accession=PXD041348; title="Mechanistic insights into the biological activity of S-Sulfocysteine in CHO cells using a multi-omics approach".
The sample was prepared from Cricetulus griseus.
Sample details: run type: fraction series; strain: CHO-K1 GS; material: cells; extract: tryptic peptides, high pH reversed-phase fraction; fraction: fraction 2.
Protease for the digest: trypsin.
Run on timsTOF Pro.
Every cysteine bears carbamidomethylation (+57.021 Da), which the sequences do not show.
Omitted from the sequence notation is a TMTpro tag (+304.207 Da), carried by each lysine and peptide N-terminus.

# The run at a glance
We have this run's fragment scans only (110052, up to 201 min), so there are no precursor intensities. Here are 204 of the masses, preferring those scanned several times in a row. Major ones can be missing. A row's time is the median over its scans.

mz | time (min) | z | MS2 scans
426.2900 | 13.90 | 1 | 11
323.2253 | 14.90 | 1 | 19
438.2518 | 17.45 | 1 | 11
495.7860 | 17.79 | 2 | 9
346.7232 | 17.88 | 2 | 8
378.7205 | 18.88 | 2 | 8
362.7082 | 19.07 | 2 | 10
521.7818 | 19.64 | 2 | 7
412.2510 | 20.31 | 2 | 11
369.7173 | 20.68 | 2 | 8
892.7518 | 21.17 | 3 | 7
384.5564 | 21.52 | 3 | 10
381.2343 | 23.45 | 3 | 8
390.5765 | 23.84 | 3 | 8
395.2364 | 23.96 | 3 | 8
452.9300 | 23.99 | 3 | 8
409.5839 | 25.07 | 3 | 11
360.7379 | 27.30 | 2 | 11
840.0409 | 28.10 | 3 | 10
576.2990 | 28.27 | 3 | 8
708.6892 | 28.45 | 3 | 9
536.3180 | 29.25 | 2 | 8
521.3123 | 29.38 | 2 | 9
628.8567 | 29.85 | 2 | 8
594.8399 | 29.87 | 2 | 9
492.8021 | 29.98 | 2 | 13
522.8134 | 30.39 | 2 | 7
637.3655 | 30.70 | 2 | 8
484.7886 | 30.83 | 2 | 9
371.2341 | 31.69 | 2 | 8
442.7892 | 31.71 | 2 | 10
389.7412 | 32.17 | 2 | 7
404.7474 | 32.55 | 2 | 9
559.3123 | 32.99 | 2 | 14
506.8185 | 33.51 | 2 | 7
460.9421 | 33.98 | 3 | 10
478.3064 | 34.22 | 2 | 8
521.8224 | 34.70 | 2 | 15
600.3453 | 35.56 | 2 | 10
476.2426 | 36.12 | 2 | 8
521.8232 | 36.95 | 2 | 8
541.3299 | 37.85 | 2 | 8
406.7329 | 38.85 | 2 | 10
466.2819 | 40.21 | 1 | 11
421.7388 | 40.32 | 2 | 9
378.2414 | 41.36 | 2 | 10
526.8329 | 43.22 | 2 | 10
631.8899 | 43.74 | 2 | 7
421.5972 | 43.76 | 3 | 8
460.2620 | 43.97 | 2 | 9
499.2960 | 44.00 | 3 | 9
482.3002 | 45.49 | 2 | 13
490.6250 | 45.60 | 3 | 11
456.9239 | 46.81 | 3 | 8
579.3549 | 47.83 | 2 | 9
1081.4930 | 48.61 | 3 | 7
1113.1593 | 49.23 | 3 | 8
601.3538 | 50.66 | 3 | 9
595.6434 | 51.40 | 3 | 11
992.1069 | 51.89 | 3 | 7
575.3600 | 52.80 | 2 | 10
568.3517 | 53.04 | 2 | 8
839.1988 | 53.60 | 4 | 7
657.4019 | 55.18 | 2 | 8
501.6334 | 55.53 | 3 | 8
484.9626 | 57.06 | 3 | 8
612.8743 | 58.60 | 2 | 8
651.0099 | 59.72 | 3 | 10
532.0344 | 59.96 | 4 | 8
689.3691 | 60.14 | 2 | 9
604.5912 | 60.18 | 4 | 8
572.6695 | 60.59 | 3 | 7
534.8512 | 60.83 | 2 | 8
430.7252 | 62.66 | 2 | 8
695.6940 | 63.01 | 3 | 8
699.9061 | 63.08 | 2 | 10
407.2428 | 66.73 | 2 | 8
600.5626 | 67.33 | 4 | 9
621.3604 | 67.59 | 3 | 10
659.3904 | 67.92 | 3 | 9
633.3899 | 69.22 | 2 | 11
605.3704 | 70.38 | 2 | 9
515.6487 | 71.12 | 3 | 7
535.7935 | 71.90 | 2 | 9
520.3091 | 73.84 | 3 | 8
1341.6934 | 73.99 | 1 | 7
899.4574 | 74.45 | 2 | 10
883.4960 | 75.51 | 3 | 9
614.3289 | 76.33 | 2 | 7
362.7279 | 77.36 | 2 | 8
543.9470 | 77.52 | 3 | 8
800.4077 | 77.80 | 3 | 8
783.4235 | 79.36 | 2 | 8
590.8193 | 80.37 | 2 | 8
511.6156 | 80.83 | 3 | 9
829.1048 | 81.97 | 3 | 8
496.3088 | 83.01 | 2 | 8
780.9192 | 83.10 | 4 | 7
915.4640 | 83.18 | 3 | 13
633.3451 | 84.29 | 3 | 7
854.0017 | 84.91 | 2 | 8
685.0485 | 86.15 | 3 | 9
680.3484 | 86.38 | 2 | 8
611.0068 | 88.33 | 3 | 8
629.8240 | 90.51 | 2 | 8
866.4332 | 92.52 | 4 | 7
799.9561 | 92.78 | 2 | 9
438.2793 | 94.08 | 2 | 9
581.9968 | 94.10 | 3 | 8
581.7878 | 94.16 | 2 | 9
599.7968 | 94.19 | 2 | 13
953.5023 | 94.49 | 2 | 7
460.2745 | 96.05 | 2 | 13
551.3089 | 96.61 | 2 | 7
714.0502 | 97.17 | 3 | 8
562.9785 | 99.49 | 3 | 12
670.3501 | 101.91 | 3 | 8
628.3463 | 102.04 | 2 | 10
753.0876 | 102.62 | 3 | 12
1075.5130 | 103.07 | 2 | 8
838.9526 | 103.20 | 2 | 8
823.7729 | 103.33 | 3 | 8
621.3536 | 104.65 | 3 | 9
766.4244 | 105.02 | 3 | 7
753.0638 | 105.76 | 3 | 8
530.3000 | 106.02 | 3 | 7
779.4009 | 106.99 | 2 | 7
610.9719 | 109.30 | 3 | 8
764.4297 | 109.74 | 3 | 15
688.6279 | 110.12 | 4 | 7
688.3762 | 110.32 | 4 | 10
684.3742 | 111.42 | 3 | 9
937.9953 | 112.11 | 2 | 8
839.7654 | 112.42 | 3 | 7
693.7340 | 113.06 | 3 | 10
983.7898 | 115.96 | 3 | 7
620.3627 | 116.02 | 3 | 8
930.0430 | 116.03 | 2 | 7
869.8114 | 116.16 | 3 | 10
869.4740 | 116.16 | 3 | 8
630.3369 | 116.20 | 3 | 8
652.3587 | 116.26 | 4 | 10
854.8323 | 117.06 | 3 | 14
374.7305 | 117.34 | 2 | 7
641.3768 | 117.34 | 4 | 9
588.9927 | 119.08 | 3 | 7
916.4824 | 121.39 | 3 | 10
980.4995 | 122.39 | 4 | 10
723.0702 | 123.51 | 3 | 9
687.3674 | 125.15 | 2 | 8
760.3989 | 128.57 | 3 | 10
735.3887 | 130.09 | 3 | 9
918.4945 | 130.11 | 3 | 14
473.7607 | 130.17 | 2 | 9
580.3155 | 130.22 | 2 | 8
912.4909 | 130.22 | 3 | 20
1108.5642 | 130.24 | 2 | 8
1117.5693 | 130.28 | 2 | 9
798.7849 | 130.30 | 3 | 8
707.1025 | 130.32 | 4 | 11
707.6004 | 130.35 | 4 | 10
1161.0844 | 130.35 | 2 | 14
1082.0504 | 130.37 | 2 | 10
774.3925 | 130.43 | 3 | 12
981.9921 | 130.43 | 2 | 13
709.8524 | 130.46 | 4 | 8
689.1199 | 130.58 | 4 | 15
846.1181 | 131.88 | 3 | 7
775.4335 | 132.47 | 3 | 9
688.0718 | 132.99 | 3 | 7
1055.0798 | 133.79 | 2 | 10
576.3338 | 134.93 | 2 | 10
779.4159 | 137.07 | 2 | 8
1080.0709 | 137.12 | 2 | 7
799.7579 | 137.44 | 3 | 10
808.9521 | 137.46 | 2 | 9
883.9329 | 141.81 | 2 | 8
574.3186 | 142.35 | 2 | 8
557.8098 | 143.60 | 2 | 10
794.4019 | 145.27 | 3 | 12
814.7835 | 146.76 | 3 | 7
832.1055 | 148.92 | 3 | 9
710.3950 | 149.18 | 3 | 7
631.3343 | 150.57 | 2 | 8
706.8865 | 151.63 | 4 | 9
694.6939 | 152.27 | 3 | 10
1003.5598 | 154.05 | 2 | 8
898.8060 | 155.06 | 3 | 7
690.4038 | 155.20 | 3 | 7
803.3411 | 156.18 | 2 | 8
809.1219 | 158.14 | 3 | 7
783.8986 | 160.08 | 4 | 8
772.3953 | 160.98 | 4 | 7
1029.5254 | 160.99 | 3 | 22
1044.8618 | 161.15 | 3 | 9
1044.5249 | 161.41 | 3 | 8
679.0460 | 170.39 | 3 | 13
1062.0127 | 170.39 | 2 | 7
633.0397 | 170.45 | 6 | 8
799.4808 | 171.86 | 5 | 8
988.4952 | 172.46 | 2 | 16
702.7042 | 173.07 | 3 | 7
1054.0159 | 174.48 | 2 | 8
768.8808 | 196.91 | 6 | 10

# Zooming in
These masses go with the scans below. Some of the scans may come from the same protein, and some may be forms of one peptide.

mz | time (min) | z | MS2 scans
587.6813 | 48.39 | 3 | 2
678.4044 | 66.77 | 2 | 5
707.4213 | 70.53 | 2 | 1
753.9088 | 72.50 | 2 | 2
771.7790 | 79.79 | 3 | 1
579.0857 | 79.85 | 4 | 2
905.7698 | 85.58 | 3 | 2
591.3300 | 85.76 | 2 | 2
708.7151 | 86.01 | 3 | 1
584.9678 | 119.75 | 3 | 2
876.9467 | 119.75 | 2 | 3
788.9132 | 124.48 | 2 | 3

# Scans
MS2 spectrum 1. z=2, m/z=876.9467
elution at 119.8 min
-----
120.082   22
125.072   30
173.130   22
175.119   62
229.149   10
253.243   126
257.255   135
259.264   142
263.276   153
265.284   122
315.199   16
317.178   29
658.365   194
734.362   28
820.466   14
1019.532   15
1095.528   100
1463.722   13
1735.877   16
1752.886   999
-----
Fragment matches:
120.082 immonium F
175.119 y1
658.365 y5
734.362 b4
1019.532 y8
1095.528 b7
1752.886 prec
Leading candidate: ANEDFVDPWTVR
P(correct): 0.90
From: Tryptophan--tRNA ligase, cytoplasmic (Wars1, A0A8C2MNR7)

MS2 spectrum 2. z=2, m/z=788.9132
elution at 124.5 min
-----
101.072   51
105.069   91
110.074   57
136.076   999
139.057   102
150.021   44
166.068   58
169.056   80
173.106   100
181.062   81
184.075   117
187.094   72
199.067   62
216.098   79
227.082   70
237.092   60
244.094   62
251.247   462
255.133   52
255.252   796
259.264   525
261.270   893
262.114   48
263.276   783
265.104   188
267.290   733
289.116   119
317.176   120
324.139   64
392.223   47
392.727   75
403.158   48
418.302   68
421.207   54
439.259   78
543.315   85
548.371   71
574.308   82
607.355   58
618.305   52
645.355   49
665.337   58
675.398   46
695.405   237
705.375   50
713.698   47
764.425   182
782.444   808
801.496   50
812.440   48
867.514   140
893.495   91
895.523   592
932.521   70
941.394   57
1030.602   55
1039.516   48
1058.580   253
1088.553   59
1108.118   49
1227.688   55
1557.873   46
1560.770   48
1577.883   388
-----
Fragment matches:
101.072 immonium Q
136.076 immonium Y
244.094 y2-H2O
418.302 b1
421.207 int. YIGS
695.405 b3
764.425 b4-H2O
782.444 b4
895.523 b5
1058.580 b6
Leading candidate: IYNSIYIGSQD
P(correct): 0.98
From: Splicing factor 3B subunit 1 (Sf3b1, G3HL16)

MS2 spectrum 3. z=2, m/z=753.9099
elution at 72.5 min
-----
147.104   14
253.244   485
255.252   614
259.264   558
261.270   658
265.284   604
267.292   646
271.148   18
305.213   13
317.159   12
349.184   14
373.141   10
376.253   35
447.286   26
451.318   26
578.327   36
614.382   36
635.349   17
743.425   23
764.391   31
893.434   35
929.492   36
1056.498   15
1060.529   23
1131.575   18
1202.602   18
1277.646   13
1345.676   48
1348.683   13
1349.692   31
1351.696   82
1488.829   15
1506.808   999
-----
Fragment matches:
305.213 cleaved tag
376.253 b1
447.286 b2
451.318 y1
578.327 b3
614.382 y2
635.349 b4
743.425 y3
764.391 b5
893.434 b6
929.492 y5
1056.498 b7
1060.529 y6
1131.575 y7
1506.808 prec
Leading candidate: AAMGEEYK
P(correct): 0.90
From: Tryptophan--tRNA ligase, cytoplasmic (Wars1, A0A8C2MNR7)

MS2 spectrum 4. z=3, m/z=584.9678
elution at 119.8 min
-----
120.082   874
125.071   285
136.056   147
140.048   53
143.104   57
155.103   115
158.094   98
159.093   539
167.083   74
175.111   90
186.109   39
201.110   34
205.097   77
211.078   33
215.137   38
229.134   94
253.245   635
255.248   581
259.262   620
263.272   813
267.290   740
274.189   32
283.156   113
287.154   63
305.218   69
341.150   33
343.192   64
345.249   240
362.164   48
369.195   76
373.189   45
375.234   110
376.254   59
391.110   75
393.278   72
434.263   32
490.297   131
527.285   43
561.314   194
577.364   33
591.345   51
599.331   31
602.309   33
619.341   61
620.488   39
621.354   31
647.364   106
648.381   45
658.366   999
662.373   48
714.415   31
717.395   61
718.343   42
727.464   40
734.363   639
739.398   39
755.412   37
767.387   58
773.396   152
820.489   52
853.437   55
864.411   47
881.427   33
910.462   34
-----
Fragment matches:
120.082 immonium F
158.094 y1-NH3
159.093 immonium W
274.189 y2
375.234 y3
376.254 b1
490.297 b2
561.314 y4
591.345 a3
602.309 b3-NH3
619.341 b3
658.366 y5
734.363 b4
773.396 y6
853.437 a5
864.411 b5-NH3
881.427 b5
Leading candidate: ANEDFVDPWTVR
P(correct): 0.99
From: Tryptophan--tRNA ligase, cytoplasmic (Wars1, A0A8C2MNR7)

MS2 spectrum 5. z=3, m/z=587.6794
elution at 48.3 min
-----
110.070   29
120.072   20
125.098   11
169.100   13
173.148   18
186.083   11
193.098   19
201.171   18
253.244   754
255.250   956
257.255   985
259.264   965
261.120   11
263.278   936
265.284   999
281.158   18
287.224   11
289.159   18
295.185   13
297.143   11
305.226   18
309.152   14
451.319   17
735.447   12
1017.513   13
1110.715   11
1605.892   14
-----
Fragment matches:
451.319 y1
Leading candidate: KGEEEEK
P(correct): 0.25
From: CLLAC-motif containing domain-containing protein (I79_024190, G3IJZ8), if the peptide is right

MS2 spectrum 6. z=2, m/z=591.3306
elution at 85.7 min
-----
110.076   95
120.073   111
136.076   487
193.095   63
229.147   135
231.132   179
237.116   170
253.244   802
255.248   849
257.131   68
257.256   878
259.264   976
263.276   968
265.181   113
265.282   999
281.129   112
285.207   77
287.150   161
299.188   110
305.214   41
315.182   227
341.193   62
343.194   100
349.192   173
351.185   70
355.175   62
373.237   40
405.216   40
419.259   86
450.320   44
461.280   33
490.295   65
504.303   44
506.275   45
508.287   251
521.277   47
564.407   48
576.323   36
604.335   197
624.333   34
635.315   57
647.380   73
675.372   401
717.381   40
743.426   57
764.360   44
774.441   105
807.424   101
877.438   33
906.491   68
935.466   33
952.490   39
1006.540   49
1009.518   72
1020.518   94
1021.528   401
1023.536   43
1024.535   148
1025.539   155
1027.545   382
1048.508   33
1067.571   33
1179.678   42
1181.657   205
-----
Fragment matches:
305.214 cleaved tag
506.275 y4
635.315 y5
764.360 y6
807.424 b4
906.491 b5
1181.657 prec
Leading candidate: LEEMVTR
P(correct): 0.85
From: Tumor susceptibility gene 101 protein isoform X2 (Tsg101, A0A9J7JLC0)

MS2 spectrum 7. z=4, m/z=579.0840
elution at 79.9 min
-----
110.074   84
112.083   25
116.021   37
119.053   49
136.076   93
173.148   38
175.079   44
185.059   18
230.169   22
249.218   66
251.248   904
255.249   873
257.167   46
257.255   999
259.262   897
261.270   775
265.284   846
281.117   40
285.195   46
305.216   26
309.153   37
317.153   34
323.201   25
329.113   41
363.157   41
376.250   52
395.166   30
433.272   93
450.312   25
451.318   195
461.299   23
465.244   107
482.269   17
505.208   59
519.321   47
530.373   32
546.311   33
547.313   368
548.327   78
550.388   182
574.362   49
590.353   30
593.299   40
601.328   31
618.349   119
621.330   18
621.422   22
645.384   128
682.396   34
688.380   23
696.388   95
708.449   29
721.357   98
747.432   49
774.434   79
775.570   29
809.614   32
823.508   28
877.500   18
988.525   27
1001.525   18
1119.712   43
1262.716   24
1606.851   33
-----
Fragment matches:
376.250 b1
433.272 b2
451.318 y1
519.321 a3
547.313 b3
550.388 y2
590.353 a4
601.328 b4-NH3
618.349 b4
621.422 y3
696.388 b8 2+
708.449 y4
Leading candidate: AGNAPKDEVDSAVK
P(correct): 0.99
From: Tryptophan--tRNA ligase, cytoplasmic (Wars1, A0A8C2MNR7)

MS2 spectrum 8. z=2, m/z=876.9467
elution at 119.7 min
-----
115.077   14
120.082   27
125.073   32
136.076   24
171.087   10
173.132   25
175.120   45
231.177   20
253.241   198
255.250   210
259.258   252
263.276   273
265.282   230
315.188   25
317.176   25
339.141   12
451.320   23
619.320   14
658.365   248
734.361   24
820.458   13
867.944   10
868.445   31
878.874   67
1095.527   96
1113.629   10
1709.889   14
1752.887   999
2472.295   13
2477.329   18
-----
Same precursor as scan 1 and at about the same time. Shared peaks include that scan's b4, b7, y1 and y5.
Fragment matches:
120.082 immonium F
175.120 y1
658.365 y5
734.361 b4
867.944 prec-H2O 2+
868.445 prec-NH3 2+
1095.527 b7
1752.887 prec
Leading candidate: ANEDFVDPWTVR
P(correct): 0.90
From: Tryptophan--tRNA ligase, cytoplasmic (Wars1, A0A8C2MNR7)

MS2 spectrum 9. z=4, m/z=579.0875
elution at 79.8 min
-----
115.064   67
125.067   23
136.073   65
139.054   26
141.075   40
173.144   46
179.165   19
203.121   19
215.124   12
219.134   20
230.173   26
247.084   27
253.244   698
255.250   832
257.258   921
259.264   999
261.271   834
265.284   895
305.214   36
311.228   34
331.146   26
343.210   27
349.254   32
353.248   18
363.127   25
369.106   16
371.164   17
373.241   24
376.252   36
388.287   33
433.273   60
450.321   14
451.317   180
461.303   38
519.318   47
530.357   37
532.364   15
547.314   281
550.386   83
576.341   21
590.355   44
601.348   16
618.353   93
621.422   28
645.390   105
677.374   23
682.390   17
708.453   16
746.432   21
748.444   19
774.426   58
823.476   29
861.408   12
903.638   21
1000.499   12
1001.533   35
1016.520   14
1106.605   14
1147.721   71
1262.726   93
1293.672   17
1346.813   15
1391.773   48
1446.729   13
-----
The same precursor as scan 7 and at about the same time. Shared peaks include that scan's b1, b2, b3, b4, y1, y2, y3 and y4.
Fragment matches:
305.214 cleaved tag
376.252 b1
433.273 b2
451.317 y1
519.318 a3
547.314 b3
550.386 y2
590.355 a4
618.353 b4
621.422 y3
708.453 y4
823.476 y5
1147.721 b6
1262.726 b7
1391.773 b8
Leading candidate: AGNAPKDEVDSAVK
P(correct): 0.90
From: Tryptophan--tRNA ligase, cytoplasmic (Wars1, A0A8C2MNR7)

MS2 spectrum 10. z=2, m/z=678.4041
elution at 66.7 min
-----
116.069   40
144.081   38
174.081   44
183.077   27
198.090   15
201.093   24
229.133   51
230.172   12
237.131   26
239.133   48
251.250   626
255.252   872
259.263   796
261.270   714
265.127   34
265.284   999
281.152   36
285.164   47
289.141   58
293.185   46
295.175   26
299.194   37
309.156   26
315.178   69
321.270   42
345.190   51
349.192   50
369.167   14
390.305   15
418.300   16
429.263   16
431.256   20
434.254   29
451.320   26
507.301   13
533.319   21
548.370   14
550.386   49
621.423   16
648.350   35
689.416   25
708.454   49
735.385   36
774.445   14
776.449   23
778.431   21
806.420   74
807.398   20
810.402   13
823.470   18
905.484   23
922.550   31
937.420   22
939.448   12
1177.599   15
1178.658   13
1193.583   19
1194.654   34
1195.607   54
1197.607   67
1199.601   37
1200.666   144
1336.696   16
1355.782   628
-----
Relative to scan 7, this peptide measures about 957.51 Da lighter. Shared peaks include scan 7's y1, y2, y3 and y4.
Fragment matches:
434.254 b1
451.320 y1
533.319 b2
550.386 y2
621.423 y3
648.350 b3
708.454 y4
735.385 b4
806.420 b5
823.470 y5
905.484 b6
922.550 y6
Leading candidate: EVDSAVK
P(correct): 0.70
From: Tryptophan--tRNA ligase, cytoplasmic (Wars1, A0A8C2MNR7), if the peptide is right

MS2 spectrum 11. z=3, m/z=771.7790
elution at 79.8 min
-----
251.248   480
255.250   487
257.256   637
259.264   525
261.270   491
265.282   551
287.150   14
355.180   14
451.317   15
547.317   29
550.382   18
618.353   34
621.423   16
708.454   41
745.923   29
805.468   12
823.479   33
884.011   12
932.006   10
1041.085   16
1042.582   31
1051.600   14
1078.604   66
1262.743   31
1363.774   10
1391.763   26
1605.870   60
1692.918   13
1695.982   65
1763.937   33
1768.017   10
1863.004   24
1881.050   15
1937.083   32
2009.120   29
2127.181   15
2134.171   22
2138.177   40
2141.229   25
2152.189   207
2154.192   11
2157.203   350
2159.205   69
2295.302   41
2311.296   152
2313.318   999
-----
Same neutral mass as scan 9, at another charge and at about the same time. Recurring here: scan 9's b4, b7, b8, y1, y2, y3, y4 and y5.
Fragment matches:
451.317 y1
547.317 b3
550.382 y2
618.353 b4
621.423 y3
708.454 y4
745.923 b9 2+
805.468 y5-H2O
823.479 y5
884.011 y11 2+
932.006 b13 2+
1051.600 y7
1262.743 b7
1363.774 a8
1391.763 b8
1605.870 b10
1692.918 b11
1695.982 y10
1763.937 b12
1863.004 b13
1881.050 y12
2313.318 prec
Leading candidate: AGNAPKDEVDSAVK
P(correct): 0.90
From: Tryptophan--tRNA ligase, cytoplasmic (Wars1, A0A8C2MNR7)

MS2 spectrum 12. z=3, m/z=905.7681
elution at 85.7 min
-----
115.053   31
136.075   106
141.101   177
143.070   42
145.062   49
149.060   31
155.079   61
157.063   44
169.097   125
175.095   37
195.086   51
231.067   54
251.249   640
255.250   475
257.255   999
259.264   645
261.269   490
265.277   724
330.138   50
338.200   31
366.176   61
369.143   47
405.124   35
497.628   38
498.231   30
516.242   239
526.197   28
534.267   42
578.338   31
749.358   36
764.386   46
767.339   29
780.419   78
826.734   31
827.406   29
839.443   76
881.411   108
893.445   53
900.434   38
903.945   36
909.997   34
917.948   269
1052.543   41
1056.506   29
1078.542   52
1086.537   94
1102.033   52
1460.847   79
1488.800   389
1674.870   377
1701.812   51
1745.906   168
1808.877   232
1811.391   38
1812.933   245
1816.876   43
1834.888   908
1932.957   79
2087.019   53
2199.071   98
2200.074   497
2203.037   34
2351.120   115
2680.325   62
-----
Relative to scan 3, this peptide measures about 1208.48 Da heavier. Shared peaks include that scan's b3, b5, b6 and b7.
Fragment matches:
136.075 immonium Y
330.138 y4-H2O
366.176 int. PPGN
498.231 y6-H2O
516.242 y6
534.267 int. PPGNPA
578.338 b3
764.386 b5
767.339 y9-NH3
780.419 b9 2+
881.411 y10
893.445 b6
917.948 b11 2+
1056.506 b7
1488.800 b8
1674.870 b10
1816.876 b11-H2O
1834.888 b11
2200.074 b15
2351.120 b17-NH3
Leading candidate: AAMGEEYKADCPPGNPAAGSN
P(correct): 0.90
From: Tryptophan--tRNA ligase, cytoplasmic (Wars1, A0A8C2MNR7)

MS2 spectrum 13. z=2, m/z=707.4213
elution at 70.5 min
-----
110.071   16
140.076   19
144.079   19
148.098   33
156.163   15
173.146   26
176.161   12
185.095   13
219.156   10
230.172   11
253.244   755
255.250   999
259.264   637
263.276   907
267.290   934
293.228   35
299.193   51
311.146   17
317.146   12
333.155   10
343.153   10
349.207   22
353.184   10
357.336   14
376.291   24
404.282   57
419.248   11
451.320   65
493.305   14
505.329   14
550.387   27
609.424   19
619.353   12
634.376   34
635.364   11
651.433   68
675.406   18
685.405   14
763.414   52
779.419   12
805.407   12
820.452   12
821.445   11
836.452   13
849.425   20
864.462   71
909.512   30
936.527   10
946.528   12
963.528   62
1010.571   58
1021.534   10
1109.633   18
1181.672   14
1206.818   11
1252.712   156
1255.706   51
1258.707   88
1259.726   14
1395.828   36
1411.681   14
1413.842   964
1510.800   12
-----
Fragment matches:
376.291 a1
404.282 b1
451.320 y1
505.329 b2
550.387 y2
634.376 b3
651.433 y3
763.414 b4
864.462 b5
909.512 y5
963.528 b6
1010.571 y6
1413.842 prec
Leading candidate: VTEETVK
P(correct): 0.85
From: Tryptophan--tRNA ligase, cytoplasmic (Wars1, A0A8C2MNR7)

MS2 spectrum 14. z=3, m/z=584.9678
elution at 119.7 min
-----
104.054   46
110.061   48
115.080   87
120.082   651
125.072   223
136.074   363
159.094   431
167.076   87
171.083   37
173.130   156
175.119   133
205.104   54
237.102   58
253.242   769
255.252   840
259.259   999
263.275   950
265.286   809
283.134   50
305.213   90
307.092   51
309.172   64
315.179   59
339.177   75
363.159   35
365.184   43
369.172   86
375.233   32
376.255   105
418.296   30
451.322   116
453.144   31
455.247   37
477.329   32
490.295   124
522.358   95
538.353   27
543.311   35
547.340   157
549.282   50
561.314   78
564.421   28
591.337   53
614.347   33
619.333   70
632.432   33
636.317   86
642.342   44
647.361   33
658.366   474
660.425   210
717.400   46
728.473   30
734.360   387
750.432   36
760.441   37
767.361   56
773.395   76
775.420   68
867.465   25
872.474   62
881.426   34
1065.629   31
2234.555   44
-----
Same precursor as scan 4 and at about the same time. The peaks in common include scan 4's b2, b3, b4, b5, y3, y4, y5 and y6.
Fragment matches:
120.082 immonium F
159.094 immonium W
175.119 y1
305.213 cleaved tag
375.233 y3
376.255 b1
490.295 b2
543.311 y4-H2O
561.314 y4
591.337 a3
619.333 b3
658.366 y5
734.360 b4
773.395 y6
872.474 y7
881.426 b5
Leading candidate: ANEDFVDPWTVR
P(correct): 0.99
From: Tryptophan--tRNA ligase, cytoplasmic (Wars1, A0A8C2MNR7)

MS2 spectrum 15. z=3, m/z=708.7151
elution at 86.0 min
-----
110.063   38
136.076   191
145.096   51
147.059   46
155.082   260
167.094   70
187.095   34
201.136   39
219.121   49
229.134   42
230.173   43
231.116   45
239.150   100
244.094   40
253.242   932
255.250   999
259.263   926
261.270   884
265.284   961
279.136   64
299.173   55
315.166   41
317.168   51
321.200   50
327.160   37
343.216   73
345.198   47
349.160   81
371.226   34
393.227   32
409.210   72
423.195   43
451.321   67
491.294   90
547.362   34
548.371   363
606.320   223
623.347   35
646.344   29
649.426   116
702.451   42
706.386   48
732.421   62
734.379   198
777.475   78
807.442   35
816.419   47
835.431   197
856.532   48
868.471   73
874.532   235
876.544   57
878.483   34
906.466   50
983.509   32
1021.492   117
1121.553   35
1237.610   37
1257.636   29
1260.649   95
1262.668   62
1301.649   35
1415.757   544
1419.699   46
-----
Fragment matches:
451.321 y1
491.294 b1
548.371 y2
606.320 b2
649.426 y3
702.451 y4-H2O
706.386 a3
734.379 b3
777.475 y5
835.431 b4
874.532 y6
906.466 b5
1021.492 b6
Leading candidate: WDQTADQTPGATPK
P(correct): 0.99
From: Splicing factor 3B subunit 1 (Sf3b1, G3HL16)

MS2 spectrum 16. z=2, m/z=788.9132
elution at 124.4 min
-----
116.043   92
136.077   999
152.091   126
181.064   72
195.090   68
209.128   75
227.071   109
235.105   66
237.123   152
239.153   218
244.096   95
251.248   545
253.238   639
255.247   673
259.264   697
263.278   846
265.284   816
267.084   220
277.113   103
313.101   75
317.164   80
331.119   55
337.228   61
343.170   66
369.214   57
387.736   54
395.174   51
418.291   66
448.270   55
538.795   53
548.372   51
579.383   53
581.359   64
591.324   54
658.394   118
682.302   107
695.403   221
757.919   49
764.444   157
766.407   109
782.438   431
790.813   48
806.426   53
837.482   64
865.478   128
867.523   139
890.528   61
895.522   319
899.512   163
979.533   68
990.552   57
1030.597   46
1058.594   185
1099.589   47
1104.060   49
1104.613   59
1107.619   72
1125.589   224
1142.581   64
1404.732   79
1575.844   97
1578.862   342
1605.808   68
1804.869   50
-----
The same precursor as scan 2 and at about the same time. The peaks in common include scan 2's b1, b3, b4, b5 and b6.
Fragment matches:
136.077 immonium Y
244.096 y2-H2O
331.119 y3-H2O
418.291 b1
581.359 b2
682.302 y6
695.403 b3
782.438 b4
867.523 a5
895.522 b5
1058.594 b6
Leading candidate: IYNSIYIGSQD
P(correct): 0.99
From: Splicing factor 3B subunit 1 (Sf3b1, G3HL16)

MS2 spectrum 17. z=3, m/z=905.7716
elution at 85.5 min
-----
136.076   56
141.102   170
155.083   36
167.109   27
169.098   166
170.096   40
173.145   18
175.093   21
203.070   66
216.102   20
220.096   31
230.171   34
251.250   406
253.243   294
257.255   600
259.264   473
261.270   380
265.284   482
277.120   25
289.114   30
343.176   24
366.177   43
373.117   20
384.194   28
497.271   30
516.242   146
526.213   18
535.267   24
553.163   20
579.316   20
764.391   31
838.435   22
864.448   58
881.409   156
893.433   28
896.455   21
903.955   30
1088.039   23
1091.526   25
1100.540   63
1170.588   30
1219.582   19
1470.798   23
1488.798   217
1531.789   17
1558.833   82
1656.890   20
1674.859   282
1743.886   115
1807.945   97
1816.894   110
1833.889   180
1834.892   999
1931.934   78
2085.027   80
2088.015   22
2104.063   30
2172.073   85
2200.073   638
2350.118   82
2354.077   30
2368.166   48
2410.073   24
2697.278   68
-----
The same precursor as scan 12 and at about the same time. The peaks in common include that scan's b5, b6, b8, b10, b11, b15, y6 and y10.
Fragment matches:
136.076 immonium Y
141.102 int. PA-CO
155.083 int. PG
169.098 int. PA
203.070 y2-NH3
220.096 y2
366.177 int. PPGN
373.117 int. DCP
516.242 y6
764.391 b5
881.409 y10
893.433 b6
1091.526 b15-H2O 2+
1100.540 b15 2+
1470.798 b8-H2O
1488.798 b8
1674.859 b10
1816.894 b11-H2O
1834.892 b11
1931.934 b12
2172.073 a15
2200.073 b15
2350.118 b17-H2O
2368.166 b17
Leading candidate: AAMGEEYKADCPPGNPAAGSN
P(correct): 0.90
From: Tryptophan--tRNA ligase, cytoplasmic (Wars1, A0A8C2MNR7)

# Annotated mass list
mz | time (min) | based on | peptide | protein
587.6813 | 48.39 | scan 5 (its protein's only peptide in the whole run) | KGEEEEK (only a guess) | CLLAC-motif containing domain-containing protein (G3IJZ8), if the peptide is right (rests on one peptide)
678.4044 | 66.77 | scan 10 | EVDSAVK (uncertain) | Wars1, if the peptide is right
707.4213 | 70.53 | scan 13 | VTEETVK | Wars1
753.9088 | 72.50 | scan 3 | AAMGEEYK | Wars1
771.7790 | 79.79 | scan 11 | AGNAPKDEVDSAVK | Wars1
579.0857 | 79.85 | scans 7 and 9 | AGNAPKDEVDSAVK | Wars1
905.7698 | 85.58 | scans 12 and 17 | AAMGEEYKADCPPGNPAAGSN | Wars1
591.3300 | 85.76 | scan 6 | LEEMVTR | Tsg101
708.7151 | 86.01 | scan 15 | WDQTADQTPGATPK | Sf3b1
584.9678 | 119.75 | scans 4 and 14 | ANEDFVDPWTVR | Wars1
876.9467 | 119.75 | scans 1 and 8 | ANEDFVDPWTVR | Wars1
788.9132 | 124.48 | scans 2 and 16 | IYNSIYIGSQD | Sf3b1

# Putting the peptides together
- Scans 1, 3, 4, 7, 8, 9, 11, 12, 13, 14 and 17: 5 peptides of Tryptophan--tRNA ligase, cytoplasmic (Wars1, A0A8C2MNR7). These scans cover residues 32-45, 56-76, 84-95 and 456-462 of its 481 residues. Scan 10 may belong here too.
- Scans 2, 15 and 16: 2 peptides of Splicing factor 3B subunit 1 (Sf3b1, G3HL16). These scans cover residues 200-213 and 1268-1278 of its 1304 residues.